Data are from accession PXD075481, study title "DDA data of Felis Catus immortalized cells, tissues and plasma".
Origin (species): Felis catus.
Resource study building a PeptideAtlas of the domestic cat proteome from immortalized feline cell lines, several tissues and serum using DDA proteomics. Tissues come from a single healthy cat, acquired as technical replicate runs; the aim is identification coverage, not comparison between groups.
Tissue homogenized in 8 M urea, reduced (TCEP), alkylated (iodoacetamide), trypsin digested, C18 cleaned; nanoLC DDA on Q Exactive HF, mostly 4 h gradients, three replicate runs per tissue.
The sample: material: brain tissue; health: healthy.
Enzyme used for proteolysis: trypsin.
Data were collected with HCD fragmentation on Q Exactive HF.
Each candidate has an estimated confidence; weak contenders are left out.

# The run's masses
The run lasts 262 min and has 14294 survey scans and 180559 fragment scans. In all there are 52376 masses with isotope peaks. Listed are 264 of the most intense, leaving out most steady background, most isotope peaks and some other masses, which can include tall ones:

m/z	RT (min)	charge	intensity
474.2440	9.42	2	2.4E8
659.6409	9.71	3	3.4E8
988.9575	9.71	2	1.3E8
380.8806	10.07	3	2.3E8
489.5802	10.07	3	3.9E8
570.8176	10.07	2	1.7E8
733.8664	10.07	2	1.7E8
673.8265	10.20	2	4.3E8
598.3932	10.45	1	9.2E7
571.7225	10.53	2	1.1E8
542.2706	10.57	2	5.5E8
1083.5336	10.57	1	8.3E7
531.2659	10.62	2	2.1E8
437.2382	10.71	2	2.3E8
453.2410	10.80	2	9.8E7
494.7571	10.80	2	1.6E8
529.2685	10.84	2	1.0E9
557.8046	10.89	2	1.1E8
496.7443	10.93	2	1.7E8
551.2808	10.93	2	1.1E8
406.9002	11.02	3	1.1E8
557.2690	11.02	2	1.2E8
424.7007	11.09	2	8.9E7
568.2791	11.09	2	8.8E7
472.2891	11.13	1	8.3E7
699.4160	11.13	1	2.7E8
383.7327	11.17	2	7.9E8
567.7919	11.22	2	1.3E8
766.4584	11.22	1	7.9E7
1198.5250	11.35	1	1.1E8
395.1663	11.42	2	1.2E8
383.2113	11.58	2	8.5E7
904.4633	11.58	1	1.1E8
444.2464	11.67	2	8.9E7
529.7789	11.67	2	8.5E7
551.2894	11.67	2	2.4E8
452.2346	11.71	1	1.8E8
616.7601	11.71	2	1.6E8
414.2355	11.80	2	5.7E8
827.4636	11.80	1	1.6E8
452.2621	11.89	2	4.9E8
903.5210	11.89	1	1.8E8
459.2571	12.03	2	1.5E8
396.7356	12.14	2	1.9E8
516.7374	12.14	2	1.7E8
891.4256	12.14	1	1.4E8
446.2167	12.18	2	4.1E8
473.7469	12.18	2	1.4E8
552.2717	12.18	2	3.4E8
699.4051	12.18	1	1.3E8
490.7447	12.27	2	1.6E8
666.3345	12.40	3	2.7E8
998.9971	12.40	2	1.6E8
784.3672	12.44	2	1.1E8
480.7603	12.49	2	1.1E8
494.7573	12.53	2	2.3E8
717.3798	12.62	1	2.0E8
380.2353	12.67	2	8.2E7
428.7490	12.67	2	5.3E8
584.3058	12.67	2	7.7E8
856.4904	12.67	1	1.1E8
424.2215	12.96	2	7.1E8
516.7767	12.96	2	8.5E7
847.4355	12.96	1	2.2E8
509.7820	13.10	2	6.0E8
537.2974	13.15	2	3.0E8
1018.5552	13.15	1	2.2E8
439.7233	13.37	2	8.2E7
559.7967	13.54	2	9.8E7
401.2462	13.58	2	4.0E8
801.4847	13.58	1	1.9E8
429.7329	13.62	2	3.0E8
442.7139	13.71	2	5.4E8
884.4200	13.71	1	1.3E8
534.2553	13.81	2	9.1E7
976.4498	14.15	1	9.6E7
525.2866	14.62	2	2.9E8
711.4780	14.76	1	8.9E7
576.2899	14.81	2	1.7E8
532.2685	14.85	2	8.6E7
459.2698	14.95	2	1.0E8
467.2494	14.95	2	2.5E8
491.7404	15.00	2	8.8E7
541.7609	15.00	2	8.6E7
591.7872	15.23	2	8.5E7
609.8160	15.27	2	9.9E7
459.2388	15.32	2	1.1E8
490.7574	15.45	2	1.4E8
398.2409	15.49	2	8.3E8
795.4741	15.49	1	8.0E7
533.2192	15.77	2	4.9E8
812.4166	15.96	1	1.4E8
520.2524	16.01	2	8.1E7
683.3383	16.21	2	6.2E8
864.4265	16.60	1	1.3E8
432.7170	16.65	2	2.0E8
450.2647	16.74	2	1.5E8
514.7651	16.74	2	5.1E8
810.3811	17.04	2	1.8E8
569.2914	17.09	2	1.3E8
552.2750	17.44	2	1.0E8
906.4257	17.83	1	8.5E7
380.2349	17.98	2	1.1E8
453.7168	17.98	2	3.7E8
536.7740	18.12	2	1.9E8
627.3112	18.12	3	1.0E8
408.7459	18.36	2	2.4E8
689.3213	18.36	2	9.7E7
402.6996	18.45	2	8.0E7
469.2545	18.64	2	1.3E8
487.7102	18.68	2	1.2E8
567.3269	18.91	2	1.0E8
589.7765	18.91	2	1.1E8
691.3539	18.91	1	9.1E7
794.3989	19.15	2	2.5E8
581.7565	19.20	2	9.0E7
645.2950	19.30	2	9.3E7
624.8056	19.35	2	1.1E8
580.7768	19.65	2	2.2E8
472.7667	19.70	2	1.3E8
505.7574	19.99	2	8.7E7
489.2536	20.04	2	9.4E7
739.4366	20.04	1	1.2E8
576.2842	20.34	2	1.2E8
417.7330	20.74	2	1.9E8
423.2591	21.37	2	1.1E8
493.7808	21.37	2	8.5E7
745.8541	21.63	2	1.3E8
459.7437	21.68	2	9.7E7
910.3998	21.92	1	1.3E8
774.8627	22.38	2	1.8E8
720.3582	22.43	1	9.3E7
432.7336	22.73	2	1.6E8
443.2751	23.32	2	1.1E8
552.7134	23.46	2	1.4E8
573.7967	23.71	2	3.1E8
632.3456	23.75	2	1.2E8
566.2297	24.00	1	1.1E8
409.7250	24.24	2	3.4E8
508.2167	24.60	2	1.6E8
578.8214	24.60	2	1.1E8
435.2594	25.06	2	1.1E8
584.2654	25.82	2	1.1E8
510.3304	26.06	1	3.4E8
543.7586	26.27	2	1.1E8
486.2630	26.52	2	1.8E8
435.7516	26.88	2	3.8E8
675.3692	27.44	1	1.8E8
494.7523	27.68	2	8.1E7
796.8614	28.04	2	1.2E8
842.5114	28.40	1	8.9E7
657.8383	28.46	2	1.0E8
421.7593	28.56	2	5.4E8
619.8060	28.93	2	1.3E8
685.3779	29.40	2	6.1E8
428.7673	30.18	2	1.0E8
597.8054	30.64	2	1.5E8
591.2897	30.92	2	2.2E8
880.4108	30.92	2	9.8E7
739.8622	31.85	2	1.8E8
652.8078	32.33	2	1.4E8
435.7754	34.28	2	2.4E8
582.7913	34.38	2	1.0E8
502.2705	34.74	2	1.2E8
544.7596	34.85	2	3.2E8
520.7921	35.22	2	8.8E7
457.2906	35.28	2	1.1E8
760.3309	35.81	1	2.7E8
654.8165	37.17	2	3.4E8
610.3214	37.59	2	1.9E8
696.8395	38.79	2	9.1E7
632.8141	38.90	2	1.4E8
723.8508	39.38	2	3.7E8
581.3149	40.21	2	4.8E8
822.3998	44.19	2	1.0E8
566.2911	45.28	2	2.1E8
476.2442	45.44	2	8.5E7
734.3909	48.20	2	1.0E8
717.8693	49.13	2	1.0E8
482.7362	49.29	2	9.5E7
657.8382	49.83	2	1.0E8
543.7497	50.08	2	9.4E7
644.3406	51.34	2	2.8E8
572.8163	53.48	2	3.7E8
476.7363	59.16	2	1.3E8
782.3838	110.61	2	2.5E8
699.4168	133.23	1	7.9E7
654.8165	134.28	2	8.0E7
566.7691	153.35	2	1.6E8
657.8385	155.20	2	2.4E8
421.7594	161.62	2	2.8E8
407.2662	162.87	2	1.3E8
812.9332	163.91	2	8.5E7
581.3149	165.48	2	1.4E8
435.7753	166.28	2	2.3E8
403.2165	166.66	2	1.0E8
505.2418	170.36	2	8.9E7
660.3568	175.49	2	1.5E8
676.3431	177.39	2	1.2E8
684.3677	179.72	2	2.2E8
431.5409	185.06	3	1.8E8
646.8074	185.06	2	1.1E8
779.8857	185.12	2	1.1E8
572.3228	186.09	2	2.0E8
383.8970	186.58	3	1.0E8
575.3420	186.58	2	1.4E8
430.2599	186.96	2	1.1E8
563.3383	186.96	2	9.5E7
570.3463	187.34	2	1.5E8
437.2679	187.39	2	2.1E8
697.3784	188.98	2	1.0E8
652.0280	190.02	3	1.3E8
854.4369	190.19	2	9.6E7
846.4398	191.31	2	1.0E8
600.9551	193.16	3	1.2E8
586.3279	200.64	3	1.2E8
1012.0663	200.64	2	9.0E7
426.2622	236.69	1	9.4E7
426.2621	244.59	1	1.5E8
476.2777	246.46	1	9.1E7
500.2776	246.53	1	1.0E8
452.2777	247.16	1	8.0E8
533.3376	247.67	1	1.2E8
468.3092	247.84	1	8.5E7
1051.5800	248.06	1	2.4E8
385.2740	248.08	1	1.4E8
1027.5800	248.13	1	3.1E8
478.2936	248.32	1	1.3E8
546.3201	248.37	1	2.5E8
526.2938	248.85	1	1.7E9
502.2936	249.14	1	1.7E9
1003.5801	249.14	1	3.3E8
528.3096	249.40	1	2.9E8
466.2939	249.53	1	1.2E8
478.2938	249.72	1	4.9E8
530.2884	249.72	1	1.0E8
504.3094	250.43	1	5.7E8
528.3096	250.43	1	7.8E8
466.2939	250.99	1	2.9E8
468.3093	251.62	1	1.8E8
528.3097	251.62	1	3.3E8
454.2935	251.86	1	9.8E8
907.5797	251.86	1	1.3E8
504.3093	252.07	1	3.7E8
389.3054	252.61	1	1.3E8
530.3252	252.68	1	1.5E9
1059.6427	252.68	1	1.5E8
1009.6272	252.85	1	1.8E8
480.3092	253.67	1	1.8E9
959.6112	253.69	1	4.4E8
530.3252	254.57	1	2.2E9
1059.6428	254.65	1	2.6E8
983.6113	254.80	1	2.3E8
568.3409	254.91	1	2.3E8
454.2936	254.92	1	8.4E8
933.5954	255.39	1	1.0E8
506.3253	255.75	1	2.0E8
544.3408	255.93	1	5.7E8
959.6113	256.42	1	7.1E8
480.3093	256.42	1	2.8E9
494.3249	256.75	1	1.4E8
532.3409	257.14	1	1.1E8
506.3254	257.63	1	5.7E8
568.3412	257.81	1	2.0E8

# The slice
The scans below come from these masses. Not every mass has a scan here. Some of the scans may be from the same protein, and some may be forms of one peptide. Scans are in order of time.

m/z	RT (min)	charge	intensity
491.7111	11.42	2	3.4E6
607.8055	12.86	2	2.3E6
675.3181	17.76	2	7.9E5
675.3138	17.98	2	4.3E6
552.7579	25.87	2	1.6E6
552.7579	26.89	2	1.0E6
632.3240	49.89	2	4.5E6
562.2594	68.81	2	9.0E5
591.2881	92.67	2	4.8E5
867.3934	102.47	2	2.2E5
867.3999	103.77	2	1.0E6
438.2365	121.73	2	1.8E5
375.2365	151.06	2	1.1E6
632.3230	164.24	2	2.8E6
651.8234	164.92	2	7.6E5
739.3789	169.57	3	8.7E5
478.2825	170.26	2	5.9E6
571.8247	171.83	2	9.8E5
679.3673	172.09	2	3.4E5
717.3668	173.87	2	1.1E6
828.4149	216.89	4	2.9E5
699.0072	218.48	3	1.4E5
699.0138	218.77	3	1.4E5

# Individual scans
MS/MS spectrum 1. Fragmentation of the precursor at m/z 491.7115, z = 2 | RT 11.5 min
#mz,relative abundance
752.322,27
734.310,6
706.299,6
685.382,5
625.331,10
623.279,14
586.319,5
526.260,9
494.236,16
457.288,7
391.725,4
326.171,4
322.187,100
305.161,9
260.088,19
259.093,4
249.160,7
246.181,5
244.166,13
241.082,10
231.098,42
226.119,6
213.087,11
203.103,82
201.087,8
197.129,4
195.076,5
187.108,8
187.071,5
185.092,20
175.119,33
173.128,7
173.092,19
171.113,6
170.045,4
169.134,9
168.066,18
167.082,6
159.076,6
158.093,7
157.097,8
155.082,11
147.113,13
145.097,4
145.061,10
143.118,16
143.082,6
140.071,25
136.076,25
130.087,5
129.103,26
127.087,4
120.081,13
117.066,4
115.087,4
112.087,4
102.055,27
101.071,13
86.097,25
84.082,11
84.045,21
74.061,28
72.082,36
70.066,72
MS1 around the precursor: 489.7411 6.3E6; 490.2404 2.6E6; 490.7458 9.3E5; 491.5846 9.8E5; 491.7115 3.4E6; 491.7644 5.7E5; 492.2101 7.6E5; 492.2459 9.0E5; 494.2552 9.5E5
Assignments:
y1 +R: 175.12
y2 +F: 322.19
y4 +GD: 494.24
y5 +E: 623.28
y6 +E: 752.32
b2 +TE: 231.10
y1-NH3: 158.09
y2-NH3: 305.16
y6-H2O: 734.31
b2-H2O: 213.09
a1: 74.06
a2: 203.10
imm. E-H2O: 84.05
imm. E: 102.06
imm. R-NH3: 112.09
imm. F: 120.08
Suggested sequence: TEEEGDFR
Probability correct: 99%
From: Ig-like domain-containing protein (JAM3, A0ABI7X856)

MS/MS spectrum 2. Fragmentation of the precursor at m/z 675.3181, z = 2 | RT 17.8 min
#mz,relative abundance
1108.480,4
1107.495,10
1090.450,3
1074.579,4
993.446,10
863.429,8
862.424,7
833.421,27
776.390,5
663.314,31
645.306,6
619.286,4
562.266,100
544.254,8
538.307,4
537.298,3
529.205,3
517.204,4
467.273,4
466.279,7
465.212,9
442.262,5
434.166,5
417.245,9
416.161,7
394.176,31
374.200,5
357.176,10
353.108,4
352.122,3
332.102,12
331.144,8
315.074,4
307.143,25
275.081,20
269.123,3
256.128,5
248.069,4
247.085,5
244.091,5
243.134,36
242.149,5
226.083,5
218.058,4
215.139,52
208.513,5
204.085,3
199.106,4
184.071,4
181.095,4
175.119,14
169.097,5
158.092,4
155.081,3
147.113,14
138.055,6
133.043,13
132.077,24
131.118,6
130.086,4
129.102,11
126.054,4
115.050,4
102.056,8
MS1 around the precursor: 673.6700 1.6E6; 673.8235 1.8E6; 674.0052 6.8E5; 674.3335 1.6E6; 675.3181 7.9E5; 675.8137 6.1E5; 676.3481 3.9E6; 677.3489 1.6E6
Assignments:
y1 +K: 147.11
y2 +C(+57.02): 307.14
y3 +S: 394.18
y4 +A: 465.21
y5 +P: 562.27
y6 +T: 663.31
y7 +L: 776.39
y8 +G: 833.42
y9 +C(+57.02): 993.45
y10 +N: 1107.50
b2 +LE: 243.13
b3 +N: 357.18
b4 +C(+57.02): 517.20
y1-H2O: 129.10
y1-NH3: 130.09
y5-H2O: 544.25
y6-H2O: 645.31
y10-NH3: 1090.45
a2: 215.14
int. PA: 169.10
int. TP-H2O: 181.10
int. TP: 199.11
int. C(+57.02)G: 218.06
int. EN-H2O: 226.08
int. EN: 244.09
int. NC(+57.02)-CO: 247.09
int. SC(+57.02): 248.07
int. PAS: 256.13
int. NC(+57.02): 275.08
int. C(+57.02)GL: 331.14
int. NC(+57.02)G: 332.10
int. PASC(+57.02): 416.16
imm. E: 102.06
imm. C(cam): 133.04
Suggested sequence: LENC(+57.02)GLTPASC(+57.02)K
Probability correct: 99%
From: Ribonuclease inhibitor (RNH1, A0ABI7W5Q9)

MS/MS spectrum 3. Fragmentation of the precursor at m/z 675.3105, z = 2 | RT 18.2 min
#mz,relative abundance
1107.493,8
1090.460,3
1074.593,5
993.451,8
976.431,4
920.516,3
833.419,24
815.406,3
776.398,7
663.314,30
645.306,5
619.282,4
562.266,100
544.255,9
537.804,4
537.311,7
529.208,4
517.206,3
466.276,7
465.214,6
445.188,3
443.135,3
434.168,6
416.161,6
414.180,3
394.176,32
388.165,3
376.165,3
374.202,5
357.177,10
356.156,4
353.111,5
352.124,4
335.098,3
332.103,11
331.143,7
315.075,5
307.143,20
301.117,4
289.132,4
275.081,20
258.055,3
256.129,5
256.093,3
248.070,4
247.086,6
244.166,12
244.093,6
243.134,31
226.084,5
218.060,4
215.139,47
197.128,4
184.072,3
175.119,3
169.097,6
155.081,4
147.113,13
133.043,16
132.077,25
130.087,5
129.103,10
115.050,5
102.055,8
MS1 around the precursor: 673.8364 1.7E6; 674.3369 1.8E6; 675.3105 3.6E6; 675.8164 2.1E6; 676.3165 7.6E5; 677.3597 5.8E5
The same precursor as scan 2 and at about the same time. The peaks in common include scan 2's y3, y4, y5, y6, y7, y8, y9 and y10.
Assignments:
y1 +K: 147.11
y2 +C(+57.02): 307.14
y3 +S: 394.18
y4 +A: 465.21
y5 +P: 562.27
y6 +T: 663.31
y7 +L: 776.40
y8 +G: 833.42
y9 +C(+57.02): 993.45
y10 +N: 1107.49
b2 +LE: 243.13
b3 +N: 357.18
b4 +C(+57.02): 517.21
y1-H2O: 129.10
y1-NH3: 130.09
y2-H2O: 289.13
y3-H2O: 376.17
y5-H2O: 544.26
y6-H2O: 645.31
y8-H2O: 815.41
y9-NH3: 976.43
y10-NH3: 1090.46
a2: 215.14
int. PA: 169.10
int. C(+57.02)G: 218.06
int. EN-H2O: 226.08
int. EN: 244.09
int. NC(+57.02)-CO: 247.09
int. SC(+57.02): 248.07
int. PAS: 256.13
int. NC(+57.02): 275.08
int. C(+57.02)GL: 331.14
int. NC(+57.02)G: 332.10
int. PASC(+57.02): 416.16
int. NC(+57.02)GL: 445.19
imm. E: 102.06
imm. C(cam): 133.04
Suggested sequence: LENC(+57.02)GLTPASC(+57.02)K
Probability correct: 99%
From: Ribonuclease inhibitor (RNH1, A0ABI7W5Q9)

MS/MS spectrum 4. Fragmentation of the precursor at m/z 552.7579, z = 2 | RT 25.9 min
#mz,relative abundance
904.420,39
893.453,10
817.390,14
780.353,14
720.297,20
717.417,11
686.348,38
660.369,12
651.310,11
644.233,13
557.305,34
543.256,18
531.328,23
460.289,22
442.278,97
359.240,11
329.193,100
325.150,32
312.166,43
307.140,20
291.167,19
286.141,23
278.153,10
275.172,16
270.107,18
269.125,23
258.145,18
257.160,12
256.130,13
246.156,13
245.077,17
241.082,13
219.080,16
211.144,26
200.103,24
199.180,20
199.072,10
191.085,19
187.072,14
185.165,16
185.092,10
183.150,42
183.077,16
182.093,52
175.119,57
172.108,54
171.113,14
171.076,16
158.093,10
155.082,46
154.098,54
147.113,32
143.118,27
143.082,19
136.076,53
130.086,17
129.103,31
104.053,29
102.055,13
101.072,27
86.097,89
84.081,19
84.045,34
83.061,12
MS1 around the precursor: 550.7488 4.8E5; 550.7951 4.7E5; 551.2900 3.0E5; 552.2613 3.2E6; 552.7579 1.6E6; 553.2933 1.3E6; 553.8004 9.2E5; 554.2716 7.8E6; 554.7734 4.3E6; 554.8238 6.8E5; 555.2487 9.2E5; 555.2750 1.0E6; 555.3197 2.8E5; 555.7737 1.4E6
Assignments:
y1 +R: 175.12
y6: 720.30
b2 +AV: 171.11
b3 +D: 286.14
y1-NH3: 158.09
a2: 143.12
a3: 258.15
imm. M: 104.05
Suggested sequence: AVDVPDDMSR
Probability correct: 90%
From: sn-1-specific diacylglycerol lipase ABHD11 (ABHD11, A0ABI8A0M6)
Another precursor seems to contribute: QASMEDIPGR [z=2] - b2 200.10, y3 329.19, y4 442.28, y5 557.31, y6 686.35, y7 817.39, y8 904.42

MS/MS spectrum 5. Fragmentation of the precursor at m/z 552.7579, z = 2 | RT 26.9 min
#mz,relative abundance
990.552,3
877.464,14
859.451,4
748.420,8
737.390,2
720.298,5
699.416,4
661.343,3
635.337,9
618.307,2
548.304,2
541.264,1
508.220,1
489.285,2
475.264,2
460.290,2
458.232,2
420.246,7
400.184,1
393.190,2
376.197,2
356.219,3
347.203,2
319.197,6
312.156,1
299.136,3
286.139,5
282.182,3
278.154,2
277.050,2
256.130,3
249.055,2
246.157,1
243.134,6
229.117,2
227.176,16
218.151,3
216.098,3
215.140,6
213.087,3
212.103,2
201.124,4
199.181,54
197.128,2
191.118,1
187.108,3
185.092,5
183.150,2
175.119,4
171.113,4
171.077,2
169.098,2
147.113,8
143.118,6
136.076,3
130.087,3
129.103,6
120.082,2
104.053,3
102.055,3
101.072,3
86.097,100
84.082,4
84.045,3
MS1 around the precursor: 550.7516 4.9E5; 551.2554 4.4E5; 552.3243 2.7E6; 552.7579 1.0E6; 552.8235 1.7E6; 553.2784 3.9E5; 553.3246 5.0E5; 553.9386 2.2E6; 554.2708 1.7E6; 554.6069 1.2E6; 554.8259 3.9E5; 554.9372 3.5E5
The same precursor as scan 4. The peaks in common include scan 4's b2, b3, y1 and y6.
Assignments:
y1 +R: 175.12
y3 +MS: 393.19
y4 +D: 508.22
y6 +PD: 720.30
b2 +AV: 171.11
b3 +D: 286.14
a2: 143.12
imm. M: 104.05
Suggested sequence: AVDVPDDMSR
Probability correct: 90%
From: sn-1-specific diacylglycerol lipase ABHD11 (ABHD11, A0ABI8A0M6)
Another precursor seems to contribute: IIELSQTTAK [z=2] - y1 147.11, y2 218.15, b2 227.18, y3 319.20, b3 356.22, y4 420.25, y5 548.30, y6 635.34, y7 748.42, y8 877.46, y9 990.55

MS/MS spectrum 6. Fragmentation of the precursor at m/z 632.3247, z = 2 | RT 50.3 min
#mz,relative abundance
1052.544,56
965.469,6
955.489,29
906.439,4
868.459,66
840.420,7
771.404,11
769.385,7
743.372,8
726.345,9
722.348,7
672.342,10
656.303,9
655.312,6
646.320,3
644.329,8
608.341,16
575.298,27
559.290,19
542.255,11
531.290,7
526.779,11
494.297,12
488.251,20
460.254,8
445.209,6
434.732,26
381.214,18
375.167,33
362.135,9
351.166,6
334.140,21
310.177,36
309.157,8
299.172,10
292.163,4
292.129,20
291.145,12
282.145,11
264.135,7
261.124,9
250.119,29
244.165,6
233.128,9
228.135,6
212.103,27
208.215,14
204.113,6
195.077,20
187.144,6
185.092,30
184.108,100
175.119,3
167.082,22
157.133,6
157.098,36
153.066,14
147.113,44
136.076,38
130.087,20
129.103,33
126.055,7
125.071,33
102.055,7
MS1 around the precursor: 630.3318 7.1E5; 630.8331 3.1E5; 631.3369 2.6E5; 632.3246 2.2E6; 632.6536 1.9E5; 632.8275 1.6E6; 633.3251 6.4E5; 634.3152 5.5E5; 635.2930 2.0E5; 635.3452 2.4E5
Assignments:
y1 +K: 147.11
y2 +Y: 310.18
y3 +A: 381.21
y4 +L: 494.30
y5 +N: 608.34
y6 +Y: 771.40
y7 +P: 868.46
y7²⁺: 434.73
y8 +S: 955.49
y9 +P: 1052.54
y9²⁺: 526.78
y10²⁺ +P: 575.30
b2 +NP: 212.10
b3 +P: 309.16
b6 +SPY: 656.30
y1-H2O: 129.10
y1-NH3: 130.09
y2-H2O: 292.16
b2-NH3: 195.08
b3-H2O: 291.15
b3-NH3: 292.13
a2: 184.11
int. PS-CO: 157.10
int. PS-H2O: 167.08
int. PS: 185.09
int. NL: 228.14
int. PY-CO: 233.13
int. PY: 261.12
int. PPS-H2O: 264.14
int. PPS: 282.15
int. NLA: 299.17
int. PYN: 375.17
int. PSPY: 445.21
int. PYNL: 488.25
int. PYNLA: 559.29
int. PYNLAY: 722.35
imm. Y: 136.08
Suggested sequence: NPPSPYNLAYK
Probability correct: 99%
From: Renin receptor (ATP6AP2, A0ABI7VWA1)

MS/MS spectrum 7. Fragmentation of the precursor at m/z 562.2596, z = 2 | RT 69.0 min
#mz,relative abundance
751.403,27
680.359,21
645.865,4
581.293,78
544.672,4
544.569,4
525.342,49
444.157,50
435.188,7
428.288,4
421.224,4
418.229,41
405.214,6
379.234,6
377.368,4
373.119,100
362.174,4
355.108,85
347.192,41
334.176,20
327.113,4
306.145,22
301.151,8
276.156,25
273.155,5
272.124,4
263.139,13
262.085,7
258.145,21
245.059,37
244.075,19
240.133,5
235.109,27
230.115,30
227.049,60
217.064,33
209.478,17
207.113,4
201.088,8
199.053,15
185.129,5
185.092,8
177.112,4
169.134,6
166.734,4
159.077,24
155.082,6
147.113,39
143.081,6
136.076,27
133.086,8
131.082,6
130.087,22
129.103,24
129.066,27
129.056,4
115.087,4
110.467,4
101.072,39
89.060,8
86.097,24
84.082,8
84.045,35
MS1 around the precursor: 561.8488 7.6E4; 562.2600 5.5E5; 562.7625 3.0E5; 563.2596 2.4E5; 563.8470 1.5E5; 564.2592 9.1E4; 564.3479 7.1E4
Assignments:
y1 +K: 147.11
y2 +E: 276.16
y3 +A: 347.19
y4 +A: 418.23
y5 +Y: 581.29
y6 +V: 680.36
y7 +A: 751.40
b2 +C(+39.99)T: 245.06
b3 +Q: 373.12
b4 +A: 444.16
y1-H2O: 129.10
y1-NH3: 130.09
y2-H2O: 258.15
b2-H2O: 227.05
b3-H2O: 355.11
a2: 217.06
int. AA-CO: 115.09
int. AA: 143.08
int. AE: 201.09
int. YA-CO: 207.11
int. TQ: 230.12
int. YA: 235.11
int. VY: 263.14
int. AAE: 272.12
int. TQA: 301.15
int. YAA: 306.15
int. AVY: 334.18
int. AVYA: 405.21
int. YAAE: 435.19
imm. E-H2O: 84.05
imm. K-NH3: 84.08
imm. Q: 101.07
imm. Y: 136.08
Suggested sequence: C(+39.99)TQAVYAAEK
Probability correct: 75%
Other candidates: another sequence or form (confidence 25%)
From: Cysteine and glycine-rich protein 1 (CSRP1, A0ABI7W8H2), if the peptide is right

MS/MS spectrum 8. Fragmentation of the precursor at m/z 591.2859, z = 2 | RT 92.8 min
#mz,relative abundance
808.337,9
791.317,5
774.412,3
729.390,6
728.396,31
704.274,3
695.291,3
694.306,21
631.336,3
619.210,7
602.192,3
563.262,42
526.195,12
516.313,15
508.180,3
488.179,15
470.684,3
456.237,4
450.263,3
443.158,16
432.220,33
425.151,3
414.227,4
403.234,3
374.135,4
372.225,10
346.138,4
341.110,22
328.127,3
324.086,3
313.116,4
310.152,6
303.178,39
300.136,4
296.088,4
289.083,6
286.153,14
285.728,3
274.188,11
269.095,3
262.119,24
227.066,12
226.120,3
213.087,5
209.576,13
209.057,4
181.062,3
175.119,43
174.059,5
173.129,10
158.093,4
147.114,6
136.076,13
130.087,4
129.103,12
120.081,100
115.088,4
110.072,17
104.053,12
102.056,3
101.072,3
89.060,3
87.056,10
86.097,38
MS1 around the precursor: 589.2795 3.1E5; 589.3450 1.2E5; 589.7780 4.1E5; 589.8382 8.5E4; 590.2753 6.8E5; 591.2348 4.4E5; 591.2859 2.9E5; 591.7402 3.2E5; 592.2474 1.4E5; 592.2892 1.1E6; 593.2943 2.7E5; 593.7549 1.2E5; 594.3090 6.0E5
Assignments:
y1 +R: 175.12
y2 +V: 274.19
y3 +E: 403.23
y4 +I: 516.31
y5 +D: 631.34
y6 +P: 728.40
b2 +(-17.03)-QD: 227.07
b3 +N: 341.11
y1-NH3: 158.09
b2-H2O: 209.06
b3-NH3: 324.09
a3: 313.12
imm. L/I: 86.10
imm. N: 87.06
imm. Q: 101.07
imm. E: 102.06
Suggested sequence: (-17.03)-QDNLPDIEVR
Probability correct: 90%
From: IF rod domain-containing protein (KRT222, A0ABI8A820)

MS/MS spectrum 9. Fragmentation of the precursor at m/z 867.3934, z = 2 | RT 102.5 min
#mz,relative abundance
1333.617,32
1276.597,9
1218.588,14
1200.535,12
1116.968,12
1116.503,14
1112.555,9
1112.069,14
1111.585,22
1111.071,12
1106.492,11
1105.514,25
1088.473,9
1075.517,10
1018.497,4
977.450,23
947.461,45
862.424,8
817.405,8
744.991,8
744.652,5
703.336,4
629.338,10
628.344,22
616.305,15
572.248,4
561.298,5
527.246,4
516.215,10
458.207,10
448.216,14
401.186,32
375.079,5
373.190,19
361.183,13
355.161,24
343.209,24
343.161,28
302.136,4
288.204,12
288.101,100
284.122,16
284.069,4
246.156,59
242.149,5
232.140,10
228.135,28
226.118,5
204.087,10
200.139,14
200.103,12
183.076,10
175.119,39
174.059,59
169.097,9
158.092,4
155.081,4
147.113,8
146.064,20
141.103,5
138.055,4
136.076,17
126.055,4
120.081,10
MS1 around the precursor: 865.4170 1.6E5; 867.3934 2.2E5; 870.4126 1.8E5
Assignments:
y1 +R: 175.12
y2 +A: 246.16
y3 +D: 361.18
y4 +S: 448.22
y5 +L: 561.30
y8 +C(+57.02)QQ: 977.45
y9 +Q: 1105.51
y10 +I: 1218.59
y11 +D: 1333.62
b1 +(+42.01)-M: 174.06
b2 +N: 288.10
b3 +L: 401.19
b4 +D: 516.22
y1-NH3: 158.09
y9-NH3: 1088.47
a1: 146.06
a3: 373.19
int. NL-CO: 200.14
int. NL: 228.14
int. IQ: 242.15
int. NLD: 343.16
Suggested sequence: (+42.01)-MNLDIQC(+57.02)QQLSDAR
Probability correct: 99%
From: Ribonuclease inhibitor (RNH1, A0ABI7W5Q9)

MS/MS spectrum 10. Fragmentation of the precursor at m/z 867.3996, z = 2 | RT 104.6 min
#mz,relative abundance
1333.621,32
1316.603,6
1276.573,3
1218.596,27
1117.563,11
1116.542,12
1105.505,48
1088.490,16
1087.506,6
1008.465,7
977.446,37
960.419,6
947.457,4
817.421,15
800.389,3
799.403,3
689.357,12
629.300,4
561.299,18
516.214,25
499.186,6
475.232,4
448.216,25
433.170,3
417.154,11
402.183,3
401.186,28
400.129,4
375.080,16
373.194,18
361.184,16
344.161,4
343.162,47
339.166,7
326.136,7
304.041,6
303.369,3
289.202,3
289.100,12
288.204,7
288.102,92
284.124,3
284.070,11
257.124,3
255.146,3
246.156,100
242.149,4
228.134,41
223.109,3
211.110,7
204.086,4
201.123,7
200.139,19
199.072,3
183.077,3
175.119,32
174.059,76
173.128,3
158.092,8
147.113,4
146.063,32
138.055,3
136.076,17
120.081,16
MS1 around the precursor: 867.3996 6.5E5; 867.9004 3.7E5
Same precursor as scan 9, but 2 min later. The peaks in common include that scan's y2, y3, y4, y5, y8, y9, y10 and y11.
Assignments:
y1 +R: 175.12
y2 +A: 246.16
y3 +D: 361.18
y4 +S: 448.22
y5 +L: 561.30
y6 +Q: 689.36
y7 +Q: 817.42
y8 +C(+57.02): 977.45
y9 +Q: 1105.51
y10 +I: 1218.60
y11 +D: 1333.62
b1 +(+42.01)-M: 174.06
b2 +N: 288.10
b3 +L: 401.19
b4 +D: 516.21
b5 +I: 629.30
y1-NH3: 158.09
y3-NH3: 344.16
y7-H2O: 799.40
y7-NH3: 800.39
y8-NH3: 960.42
y9-H2O: 1087.51
y9-NH3: 1088.49
y11-NH3: 1316.60
b4-NH3: 499.19
a1: 146.06
a3: 373.19
int. LS-CO: 173.13
int. NL-CO: 200.14
int. LS: 201.12
int. NL: 228.13
int. IQ: 242.15
int. QQ: 257.12
int. NLD: 343.16
int. IQC(+57.02): 402.18
int. QC(+57.02)Q: 417.15
Suggested sequence: (+42.01)-MNLDIQC(+57.02)QQLSDAR
Probability correct: 99%
From: Ribonuclease inhibitor (RNH1, A0ABI7W5Q9)

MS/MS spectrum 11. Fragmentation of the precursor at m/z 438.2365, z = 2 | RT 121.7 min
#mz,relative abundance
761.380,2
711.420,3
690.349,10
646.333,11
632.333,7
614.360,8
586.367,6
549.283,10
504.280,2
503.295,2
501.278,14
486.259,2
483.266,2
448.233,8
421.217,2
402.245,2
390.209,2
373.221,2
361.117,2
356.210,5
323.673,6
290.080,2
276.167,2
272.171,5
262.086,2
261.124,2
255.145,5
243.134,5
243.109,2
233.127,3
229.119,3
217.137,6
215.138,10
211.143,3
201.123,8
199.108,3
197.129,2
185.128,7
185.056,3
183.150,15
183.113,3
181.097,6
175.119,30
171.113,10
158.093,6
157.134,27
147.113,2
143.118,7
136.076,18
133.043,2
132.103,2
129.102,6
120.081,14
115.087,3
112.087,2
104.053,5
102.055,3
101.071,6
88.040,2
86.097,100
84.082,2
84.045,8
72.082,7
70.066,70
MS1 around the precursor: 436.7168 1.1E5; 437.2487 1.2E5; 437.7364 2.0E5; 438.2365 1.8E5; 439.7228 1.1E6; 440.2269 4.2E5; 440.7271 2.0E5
Assignments:
y1 +R: 175.12
y2 +T: 276.17
y3 +N: 390.21
y4 +L: 503.30
y5 +E: 632.33
b4: 486.26
y1-NH3: 158.09
imm. E-H2O: 84.05
imm. L/I: 86.10
imm. E: 102.06
imm. R-NH3: 112.09
Suggested sequence: SRELNTR
Probability correct: 90%
From: GPALPP motifs-containing protein 1 (GPALPP1, A0ABI7XWG2)

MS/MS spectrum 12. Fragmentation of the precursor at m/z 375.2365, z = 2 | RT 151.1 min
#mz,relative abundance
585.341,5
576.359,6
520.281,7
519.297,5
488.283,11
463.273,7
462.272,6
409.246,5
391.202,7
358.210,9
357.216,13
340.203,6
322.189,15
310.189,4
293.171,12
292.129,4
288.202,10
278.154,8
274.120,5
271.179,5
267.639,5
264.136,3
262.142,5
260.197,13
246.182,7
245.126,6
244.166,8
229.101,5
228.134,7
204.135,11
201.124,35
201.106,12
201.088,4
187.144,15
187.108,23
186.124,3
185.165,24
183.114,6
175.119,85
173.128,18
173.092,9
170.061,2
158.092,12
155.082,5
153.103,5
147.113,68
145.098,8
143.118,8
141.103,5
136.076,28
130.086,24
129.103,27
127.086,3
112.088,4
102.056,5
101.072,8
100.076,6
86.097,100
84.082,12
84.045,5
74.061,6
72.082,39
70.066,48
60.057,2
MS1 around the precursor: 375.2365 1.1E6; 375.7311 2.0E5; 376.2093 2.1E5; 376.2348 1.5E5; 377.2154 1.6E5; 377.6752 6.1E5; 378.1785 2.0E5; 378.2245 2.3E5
Assignments:
y1 +K: 147.11
y2 +V: 246.18
b4: 357.22
y1-H2O: 129.10
y1-NH3: 130.09
y5-H2O: 519.30
y5-NH3: 520.28
b6-H2O: 585.34
a2: 185.17
int. SGF-H2O: 274.12
int. SGF: 292.13
imm. V: 72.08
imm. K-NH3: 84.08
imm. L/I: 86.10
Suggested sequence: VISGFVK
Probability correct: 40%
Other candidates: another sequence or form (confidence 60%)
From: Nucleolar complex protein 3 homolog (NOC3L, A0ABI7XRT5), if the peptide is right

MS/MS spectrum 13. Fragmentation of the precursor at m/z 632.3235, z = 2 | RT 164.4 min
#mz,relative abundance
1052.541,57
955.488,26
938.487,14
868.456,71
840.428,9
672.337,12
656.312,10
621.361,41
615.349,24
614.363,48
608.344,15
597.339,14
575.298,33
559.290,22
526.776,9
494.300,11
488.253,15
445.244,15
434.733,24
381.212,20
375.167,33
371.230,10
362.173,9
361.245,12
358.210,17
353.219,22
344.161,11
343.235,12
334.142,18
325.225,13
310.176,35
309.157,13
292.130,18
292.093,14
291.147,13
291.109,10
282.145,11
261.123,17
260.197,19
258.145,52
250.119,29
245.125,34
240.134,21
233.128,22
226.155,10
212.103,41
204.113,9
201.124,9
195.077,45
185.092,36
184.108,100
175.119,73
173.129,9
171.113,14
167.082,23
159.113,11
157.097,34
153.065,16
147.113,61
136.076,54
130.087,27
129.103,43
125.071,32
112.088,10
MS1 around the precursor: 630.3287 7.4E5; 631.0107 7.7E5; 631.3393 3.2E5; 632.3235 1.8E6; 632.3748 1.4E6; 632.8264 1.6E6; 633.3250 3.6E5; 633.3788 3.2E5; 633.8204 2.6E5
Same precursor as scan 6, but 114 min later. The peaks in common include scan 6's y4, y5, y7, y7²⁺, y8, y9, y9²⁺ and y10²⁺.
Assignments:
y1 +K: 147.11
y2 +Y: 310.18
y3 +A: 381.21
y4 +L: 494.30
y5 +N: 608.34
y7 +PY: 868.46
y7²⁺: 434.73
y8 +S: 955.49
y9 +P: 1052.54
y9²⁺: 526.78
y10²⁺ +P: 575.30
b2 +NP: 212.10
b3 +P: 309.16
b6 +SPY: 656.31
y1-H2O: 129.10
y1-NH3: 130.09
b2-NH3: 195.08
b3-H2O: 291.15
b3-NH3: 292.13
a2: 184.11
int. PS-CO: 157.10
int. PS-H2O: 167.08
int. PS: 185.09
int. PY-CO: 233.13
int. PY: 261.12
int. PPS: 282.15
int. PYN: 375.17
int. PYNL: 488.25
int. PYNLA: 559.29
int. PSPYNL: 672.34
imm. Y: 136.08
Suggested sequence: NPPSPYNLAYK
Probability correct: 99%
From: Renin receptor (ATP6AP2, A0ABI7VWA1)

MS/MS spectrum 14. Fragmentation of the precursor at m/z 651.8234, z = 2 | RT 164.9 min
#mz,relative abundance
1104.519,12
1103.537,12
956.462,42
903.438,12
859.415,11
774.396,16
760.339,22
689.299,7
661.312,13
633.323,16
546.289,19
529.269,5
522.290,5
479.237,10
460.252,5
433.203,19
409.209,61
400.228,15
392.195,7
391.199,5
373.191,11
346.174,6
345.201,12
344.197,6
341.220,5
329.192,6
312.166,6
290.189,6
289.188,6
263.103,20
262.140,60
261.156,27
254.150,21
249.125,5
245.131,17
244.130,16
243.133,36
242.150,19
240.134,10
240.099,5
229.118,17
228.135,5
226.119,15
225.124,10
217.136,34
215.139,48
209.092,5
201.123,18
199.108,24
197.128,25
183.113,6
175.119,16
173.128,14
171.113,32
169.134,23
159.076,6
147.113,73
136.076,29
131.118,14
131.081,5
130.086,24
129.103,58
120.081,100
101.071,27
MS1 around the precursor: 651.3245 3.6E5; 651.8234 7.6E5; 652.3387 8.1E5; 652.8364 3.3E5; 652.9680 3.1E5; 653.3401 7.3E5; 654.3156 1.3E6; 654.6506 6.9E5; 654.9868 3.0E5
Assignments:
y1 +K: 147.11
y2 +N: 261.16
y4 +GD: 433.20
y5 +L: 546.29
y6 +D: 661.31
y7 +L: 774.40
y8 +E: 903.44
b2 +AS: 159.08
b5 +LQE: 529.27
y1-H2O: 129.10
y1-NH3: 130.09
y2-NH3: 244.13
b3-H2O: 254.15
a2: 131.08
imm. Q: 101.07
Suggested sequence: ASLQELDLGDNK
Probability correct: 90%
From: Ribonuclease inhibitor (RNH1, A0ABI7W5Q9)
Another precursor seems to contribute: TPFPVAC(+57.02)EAPGR [z=2] - y1 175.12, b2 199.11, y3 329.19, b3 346.17, y4 400.23, y6 689.30, y7 760.34, y9 956.46

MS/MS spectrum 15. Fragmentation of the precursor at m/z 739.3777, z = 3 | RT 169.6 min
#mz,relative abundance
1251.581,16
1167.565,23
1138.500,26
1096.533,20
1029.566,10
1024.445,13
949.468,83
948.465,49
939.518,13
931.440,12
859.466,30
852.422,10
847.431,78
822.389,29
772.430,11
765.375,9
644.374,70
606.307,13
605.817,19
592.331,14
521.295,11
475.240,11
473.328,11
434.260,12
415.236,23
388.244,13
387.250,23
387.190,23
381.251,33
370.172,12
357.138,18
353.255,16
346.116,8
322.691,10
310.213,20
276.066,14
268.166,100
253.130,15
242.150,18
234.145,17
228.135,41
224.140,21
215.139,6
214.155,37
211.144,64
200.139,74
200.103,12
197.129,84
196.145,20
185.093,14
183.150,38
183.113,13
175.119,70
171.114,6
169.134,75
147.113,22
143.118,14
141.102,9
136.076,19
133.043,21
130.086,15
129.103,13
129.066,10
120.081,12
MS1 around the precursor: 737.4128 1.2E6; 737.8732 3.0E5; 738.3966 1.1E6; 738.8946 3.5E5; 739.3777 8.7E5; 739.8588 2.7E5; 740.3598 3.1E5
Assignments:
y1 +R: 175.12
y6: 644.37
y6²⁺: 322.69
y7 +Q: 772.43
y8 +S: 859.47
y10 +GL: 1029.57
b2 +LG: 171.11
a2: 143.12
imm. C(cam): 133.04
Suggested sequence: LGDSGVQELC(+57.02)QGLSQPSATLR
Probability correct: 90%
From: Ribonuclease inhibitor (RNH1, A0ABI7W5Q9)
Another precursor seems to contribute: IPVAFPSGDASSLSK [z=2] - y1 147.11, b2 211.14, y2 234.15, b3 310.21, b4 381.25, y4 434.26, y5 521.30, y6 592.33, y10 948.47

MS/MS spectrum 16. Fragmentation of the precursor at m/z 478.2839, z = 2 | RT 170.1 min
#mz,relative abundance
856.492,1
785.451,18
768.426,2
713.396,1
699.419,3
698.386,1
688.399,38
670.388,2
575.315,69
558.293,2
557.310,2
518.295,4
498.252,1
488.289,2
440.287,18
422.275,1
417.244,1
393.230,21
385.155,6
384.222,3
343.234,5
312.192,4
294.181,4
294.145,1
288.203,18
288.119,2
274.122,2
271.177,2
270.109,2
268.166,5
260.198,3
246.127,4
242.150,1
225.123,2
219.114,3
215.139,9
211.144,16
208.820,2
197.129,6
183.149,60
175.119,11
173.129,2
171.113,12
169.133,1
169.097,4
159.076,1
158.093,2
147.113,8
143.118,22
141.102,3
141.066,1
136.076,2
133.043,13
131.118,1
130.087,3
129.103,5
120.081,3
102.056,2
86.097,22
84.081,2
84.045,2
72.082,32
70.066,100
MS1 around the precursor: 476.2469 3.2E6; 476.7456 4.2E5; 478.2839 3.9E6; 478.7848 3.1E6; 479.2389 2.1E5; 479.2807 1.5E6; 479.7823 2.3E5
Assignments:
y1 +R: 175.12
y2 +L: 288.20
y3 +E: 417.24
y4 +T: 518.30
y5 +G: 575.32
y6 +L: 688.40
y7 +P: 785.45
y7²⁺: 393.23
y8 +A: 856.49
b2 +VA: 171.11
b3 +P: 268.17
y1-NH3: 158.09
y2-NH3: 271.18
y5-H2O: 557.31
y5-NH3: 558.29
y6-H2O: 670.39
y7-NH3: 768.43
y7-H2O²⁺: 384.22
a2: 143.12
int. GT-H2O: 141.07
int. AP-CO: 141.10
int. GT: 159.08
int. AP: 169.10
int. PL-CO: 183.15
int. PL: 211.14
int. GTE-H2O: 270.11
int. GTE: 288.12
int. PLGTE: 498.25
imm. P: 70.07
imm. V: 72.08
imm. E-H2O: 84.05
imm. L/I: 86.10
imm. E: 102.06
Suggested sequence: VAPLGTELR
Probability correct: 99%
From: Apolipoprotein A-I (APOA1, A0ABI7YH13)

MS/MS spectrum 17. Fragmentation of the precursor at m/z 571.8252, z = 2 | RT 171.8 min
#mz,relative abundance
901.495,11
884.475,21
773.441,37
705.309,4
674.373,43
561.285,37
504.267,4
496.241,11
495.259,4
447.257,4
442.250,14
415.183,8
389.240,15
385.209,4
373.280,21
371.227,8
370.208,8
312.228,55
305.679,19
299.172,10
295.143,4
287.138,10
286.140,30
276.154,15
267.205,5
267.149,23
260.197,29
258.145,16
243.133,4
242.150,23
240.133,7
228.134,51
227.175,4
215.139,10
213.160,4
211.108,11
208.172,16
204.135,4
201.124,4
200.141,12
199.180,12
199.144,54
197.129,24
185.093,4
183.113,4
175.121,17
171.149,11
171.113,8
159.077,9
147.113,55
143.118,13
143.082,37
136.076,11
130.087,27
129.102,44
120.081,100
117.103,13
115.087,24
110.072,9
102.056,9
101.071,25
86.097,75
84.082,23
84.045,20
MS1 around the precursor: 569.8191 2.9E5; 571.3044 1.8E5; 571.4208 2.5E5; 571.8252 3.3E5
Assignments:
y1 +K: 147.11
y2 +E: 276.15
y3 +I: 389.24
y4 +D: 504.27
y5 +G: 561.29
y6 +L: 674.37
y7 +V: 773.44
y8 +Q: 901.50
b2 +AA: 143.08
b3 +V: 242.15
b4 +Q: 370.21
y1-H2O: 129.10
y1-NH3: 130.09
y2-H2O: 258.15
y3-H2O: 371.23
y8-NH3: 884.48
y8-H2O²⁺: 442.25
a2: 115.09
int. LGD: 286.14
int. AVQ: 299.17
int. VLGD: 385.21
int. GDIE: 415.18
imm. E-H2O: 84.05
imm. K-NH3: 84.08
imm. L/I: 86.10
imm. Q: 101.07
imm. E: 102.06
Suggested sequence: AAVQVLGDIEK
Probability correct: 99%
From: Methylmalonyl-CoA mutase, mitochondrial (MMUT, A0ABI7YG47)

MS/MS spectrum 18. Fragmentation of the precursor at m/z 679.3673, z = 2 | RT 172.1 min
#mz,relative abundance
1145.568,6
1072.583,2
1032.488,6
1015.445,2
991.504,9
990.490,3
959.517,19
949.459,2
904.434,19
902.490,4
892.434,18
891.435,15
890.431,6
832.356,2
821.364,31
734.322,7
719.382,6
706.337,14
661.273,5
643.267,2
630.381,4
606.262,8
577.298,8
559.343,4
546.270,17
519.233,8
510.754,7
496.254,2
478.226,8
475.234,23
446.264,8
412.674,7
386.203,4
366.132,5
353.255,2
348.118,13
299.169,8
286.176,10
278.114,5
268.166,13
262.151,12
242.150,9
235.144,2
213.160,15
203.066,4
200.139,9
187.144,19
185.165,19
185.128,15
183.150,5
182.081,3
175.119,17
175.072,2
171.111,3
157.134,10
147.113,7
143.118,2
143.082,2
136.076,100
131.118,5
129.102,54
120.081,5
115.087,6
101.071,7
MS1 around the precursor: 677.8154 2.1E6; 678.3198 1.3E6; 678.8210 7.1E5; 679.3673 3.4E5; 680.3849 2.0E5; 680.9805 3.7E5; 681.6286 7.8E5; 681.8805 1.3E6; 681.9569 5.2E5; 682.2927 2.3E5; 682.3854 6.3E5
Assignments:
y1 +R: 175.12
y4 +PSC(+57.02): 519.23
y5 +S: 606.26
y6 +Q: 734.32
y8 +GL: 904.43
y9 +Q: 1032.49
y10 +L: 1145.57
b2 +LV: 213.16
y9-NH3: 1015.45
a2: 185.17
imm. Q: 101.07
Suggested sequence: LVLQGLQSPSC(+57.02)R
Probability correct: 99%
From: Ribonuclease inhibitor (RNH1, A0ABI7W5Q9)
Another precursor seems to contribute: LATLGGSQALGLEK [z=2] - y1 147.11, b2 185.13, b3 286.18, y5 559.34, y6 630.38, y9 902.49, y10 959.52

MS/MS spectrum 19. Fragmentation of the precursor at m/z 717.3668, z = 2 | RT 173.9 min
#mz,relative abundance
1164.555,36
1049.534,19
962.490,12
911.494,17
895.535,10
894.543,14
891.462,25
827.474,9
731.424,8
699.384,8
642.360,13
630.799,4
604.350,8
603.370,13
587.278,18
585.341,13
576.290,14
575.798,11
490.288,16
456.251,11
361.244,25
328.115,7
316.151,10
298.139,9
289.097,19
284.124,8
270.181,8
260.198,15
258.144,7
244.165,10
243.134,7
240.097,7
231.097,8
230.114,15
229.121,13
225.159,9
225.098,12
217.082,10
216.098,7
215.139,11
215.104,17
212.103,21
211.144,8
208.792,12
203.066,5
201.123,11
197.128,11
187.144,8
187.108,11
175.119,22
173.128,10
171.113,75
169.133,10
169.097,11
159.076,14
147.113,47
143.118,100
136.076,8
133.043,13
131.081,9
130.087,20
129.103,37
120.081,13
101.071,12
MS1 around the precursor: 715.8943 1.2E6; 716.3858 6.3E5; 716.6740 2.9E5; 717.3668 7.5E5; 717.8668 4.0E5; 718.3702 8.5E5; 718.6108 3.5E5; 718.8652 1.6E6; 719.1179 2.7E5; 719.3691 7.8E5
Assignments:
y1 +K: 147.11
y2 +L: 260.20
y3 +T: 361.24
y4 +E: 490.29
y5 +L: 603.37
y6 +Q: 731.42
y7 +C(+57.02): 891.46
y8 +A: 962.49
y9 +S: 1049.53
y10 +D: 1164.56
b2 +GL: 171.11
b3 +V: 270.18
y1-H2O: 129.10
y1-NH3: 130.09
a2: 143.12
int. SA-CO: 131.08
int. SA: 159.08
int. VD-CO: 187.11
int. TL-CO: 187.14
int. TL-H2O: 197.13
int. DS: 203.07
int. VD: 215.10
int. TL: 215.14
int. ET: 231.10
int. LE: 243.13
int. C(+57.02)Q: 289.10
imm. Q: 101.07
imm. C(cam): 133.04
Suggested sequence: GLVDSAC(+57.02)QLETLK
Probability correct: 99%
From: Ribonuclease inhibitor (RNH1, A0ABI7W5Q9)

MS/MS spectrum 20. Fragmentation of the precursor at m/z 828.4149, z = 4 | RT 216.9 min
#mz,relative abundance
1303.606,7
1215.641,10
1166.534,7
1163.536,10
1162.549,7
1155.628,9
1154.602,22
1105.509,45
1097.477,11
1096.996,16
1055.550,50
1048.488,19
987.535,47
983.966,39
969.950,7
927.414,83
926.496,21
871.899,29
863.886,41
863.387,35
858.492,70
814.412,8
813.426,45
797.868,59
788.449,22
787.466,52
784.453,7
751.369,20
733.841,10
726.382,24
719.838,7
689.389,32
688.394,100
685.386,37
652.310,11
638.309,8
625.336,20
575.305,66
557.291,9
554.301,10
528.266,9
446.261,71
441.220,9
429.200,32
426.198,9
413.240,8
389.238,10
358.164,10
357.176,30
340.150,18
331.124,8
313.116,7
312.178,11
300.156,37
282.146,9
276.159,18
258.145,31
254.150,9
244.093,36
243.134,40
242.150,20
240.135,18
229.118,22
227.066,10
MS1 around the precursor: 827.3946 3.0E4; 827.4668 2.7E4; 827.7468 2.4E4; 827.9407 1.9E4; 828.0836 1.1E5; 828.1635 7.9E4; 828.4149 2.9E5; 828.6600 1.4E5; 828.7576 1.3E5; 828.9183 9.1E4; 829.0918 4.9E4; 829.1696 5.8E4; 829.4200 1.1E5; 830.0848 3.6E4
Assignments:
y2 +EK: 276.16
y3 +L: 389.24
y4 +G: 446.26
y5 +E: 575.31
y6 +I: 688.39
y7 +V: 787.47
y8 +A: 858.49
y9 +E: 987.54
y11 +DL: 1215.64
b3 +GLE: 300.16
b7: 751.37
b11: 1166.53
b12 +H: 1303.61
b12²⁺: 652.31
b13²⁺ +Y: 733.84
b14²⁺ +Q: 797.87
b15²⁺ +M: 863.39
b16²⁺ +Q: 927.41
b17²⁺ +L: 983.97
b19²⁺ +QD: 1105.51
y2-H2O: 258.15
y5-H2O: 557.29
b3-H2O: 282.15
b19-NH3²⁺: 1097.00
int. DL: 229.12
int. QL: 242.15
int. LE: 243.13
int. EN: 244.09
int. ENS-H2O: 313.12
int. ENS: 331.12
int. DLE-H2O: 340.15
int. LEN: 357.18
int. DLE: 358.16
int. LEAV: 413.24
int. DLEA: 429.20
b15²⁺ 13C: 863.89
Suggested sequence: GLENSLHASEQHYQMQLQDLEAVIEGLEK picked at isotope +1
Probability correct: 98%
From: IF rod domain-containing protein (KRT222, A0ABI8A820)

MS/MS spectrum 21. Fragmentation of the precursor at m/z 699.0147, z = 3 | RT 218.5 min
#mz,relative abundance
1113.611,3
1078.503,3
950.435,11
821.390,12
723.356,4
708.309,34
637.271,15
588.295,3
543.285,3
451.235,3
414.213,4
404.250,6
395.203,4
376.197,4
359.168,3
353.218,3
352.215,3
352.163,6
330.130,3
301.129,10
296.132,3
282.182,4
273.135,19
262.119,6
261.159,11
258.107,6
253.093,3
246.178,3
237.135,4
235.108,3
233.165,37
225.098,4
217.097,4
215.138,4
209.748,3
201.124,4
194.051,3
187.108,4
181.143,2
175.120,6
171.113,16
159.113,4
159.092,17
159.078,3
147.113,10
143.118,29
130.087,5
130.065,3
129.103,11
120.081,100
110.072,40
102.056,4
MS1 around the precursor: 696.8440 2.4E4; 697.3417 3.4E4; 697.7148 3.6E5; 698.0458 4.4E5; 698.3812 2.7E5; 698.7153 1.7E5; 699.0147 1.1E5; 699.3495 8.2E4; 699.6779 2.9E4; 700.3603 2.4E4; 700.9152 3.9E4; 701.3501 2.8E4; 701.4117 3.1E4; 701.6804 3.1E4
Assignments:
y1 +R: 175.12
y3 +NS: 376.20
y5 +TC(+57.02): 637.27
y6 +A: 708.31
y7 +I: 821.39
y8 +E: 950.44
y9 +Q: 1078.50
b2 +GI: 171.11
y3-NH3: 359.17
b4-H2O: 353.22
a2: 143.12
int. SV-CO: 159.11
int. SV: 187.11
int. LS: 201.12
int. QE: 258.11
int. VDD: 330.13
imm. E: 102.06
imm. F: 120.08
Suggested sequence: GILSVVDDFAQEIATC(+57.02)NSR
Probability correct: 90%
From: Ig-like domain-containing protein (BCAM, A0ABI7Y6U1)

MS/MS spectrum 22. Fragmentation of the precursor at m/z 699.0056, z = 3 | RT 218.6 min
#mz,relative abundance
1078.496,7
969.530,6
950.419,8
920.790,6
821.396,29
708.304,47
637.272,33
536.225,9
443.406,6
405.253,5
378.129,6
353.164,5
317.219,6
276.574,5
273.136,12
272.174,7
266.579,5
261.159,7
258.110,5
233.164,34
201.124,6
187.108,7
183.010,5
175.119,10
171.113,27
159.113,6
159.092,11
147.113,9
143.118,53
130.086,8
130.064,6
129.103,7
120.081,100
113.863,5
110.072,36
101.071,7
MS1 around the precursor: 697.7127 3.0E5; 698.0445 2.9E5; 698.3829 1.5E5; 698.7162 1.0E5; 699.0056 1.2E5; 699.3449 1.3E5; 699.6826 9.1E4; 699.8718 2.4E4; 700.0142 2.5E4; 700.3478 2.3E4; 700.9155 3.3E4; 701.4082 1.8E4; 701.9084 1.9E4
Same precursor as scan 21 and at about the same time. Recurring here: scan 21's b2, y1, y5, y6, y7 and y9.
Assignments:
y1 +R: 175.12
y4 +C(+57.02)NS: 536.23
y5 +T: 637.27
y6 +A: 708.30
y7 +I: 821.40
y9 +QE: 1078.50
b2 +GI: 171.11
a2: 143.12
int. SV-CO: 159.11
int. SV: 187.11
int. LS: 201.12
int. QE: 258.11
int. DDF: 378.13
imm. Q: 101.07
imm. F: 120.08
Suggested sequence: GILSVVDDFAQEIATC(+57.02)NSR
Probability correct: 90%
From: Ig-like domain-containing protein (BCAM, A0ABI7Y6U1)

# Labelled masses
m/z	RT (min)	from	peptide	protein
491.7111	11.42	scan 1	TEEEGDFR	JAM3
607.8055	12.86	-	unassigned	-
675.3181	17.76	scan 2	LENC(+57.02)GLTPASC(+57.02)K	RNH1
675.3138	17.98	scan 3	LENC(+57.02)GLTPASC(+57.02)K	RNH1
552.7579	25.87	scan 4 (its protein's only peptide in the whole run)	AVDVPDDMSR	ABHD11 (rests on one peptide)
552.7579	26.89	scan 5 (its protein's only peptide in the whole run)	AVDVPDDMSR	ABHD11 (rests on one peptide)
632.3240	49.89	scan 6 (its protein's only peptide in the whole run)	NPPSPYNLAYK	ATP6AP2 (rests on one peptide)
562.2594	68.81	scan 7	C(+39.99)TQAVYAAEK (uncertain)	CSRP1, if the peptide is right
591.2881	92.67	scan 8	(-17.03)-QDNLPDIEVR	KRT222
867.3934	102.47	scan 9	(+42.01)-MNLDIQC(+57.02)QQLSDAR	RNH1
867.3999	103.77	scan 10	(+42.01)-MNLDIQC(+57.02)QQLSDAR	RNH1
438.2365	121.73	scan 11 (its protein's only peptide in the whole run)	SRELNTR	GPALPP1 (rests on one peptide)
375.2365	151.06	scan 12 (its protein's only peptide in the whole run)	VISGFVK (only a guess)	NOC3L, if the peptide is right (rests on one peptide)
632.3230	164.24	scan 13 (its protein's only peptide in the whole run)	NPPSPYNLAYK	ATP6AP2 (rests on one peptide)
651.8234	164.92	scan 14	ASLQELDLGDNK	RNH1
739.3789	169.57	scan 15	LGDSGVQELC(+57.02)QGLSQPSATLR	RNH1
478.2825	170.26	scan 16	VAPLGTELR	APOA1
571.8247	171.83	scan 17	AAVQVLGDIEK	MMUT
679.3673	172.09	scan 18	LVLQGLQSPSC(+57.02)R	RNH1
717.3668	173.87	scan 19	GLVDSAC(+57.02)QLETLK	RNH1
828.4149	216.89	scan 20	GLENSLHASEQHYQMQLQDLEAVIEGLEK picked at isotope +1	KRT222
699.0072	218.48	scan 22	GILSVVDDFAQEIATC(+57.02)NSR	BCAM
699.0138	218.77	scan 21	GILSVVDDFAQEIATC(+57.02)NSR	BCAM

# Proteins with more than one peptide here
- Scans 2, 3, 9, 10, 14, 15, 18 and 19: 6 peptides of Ribonuclease inhibitor (RNH1, A0ABI7W5Q9). These scans cover residues 44-57, 113-124, 231-255, 265-276 and 391-411 of its 499 residues.
- Scans 8 and 20: 2 peptides of IF rod domain-containing protein (KRT222, A0ABI8A820). These scans cover residues 78-106 and 267-276 of its 295 residues.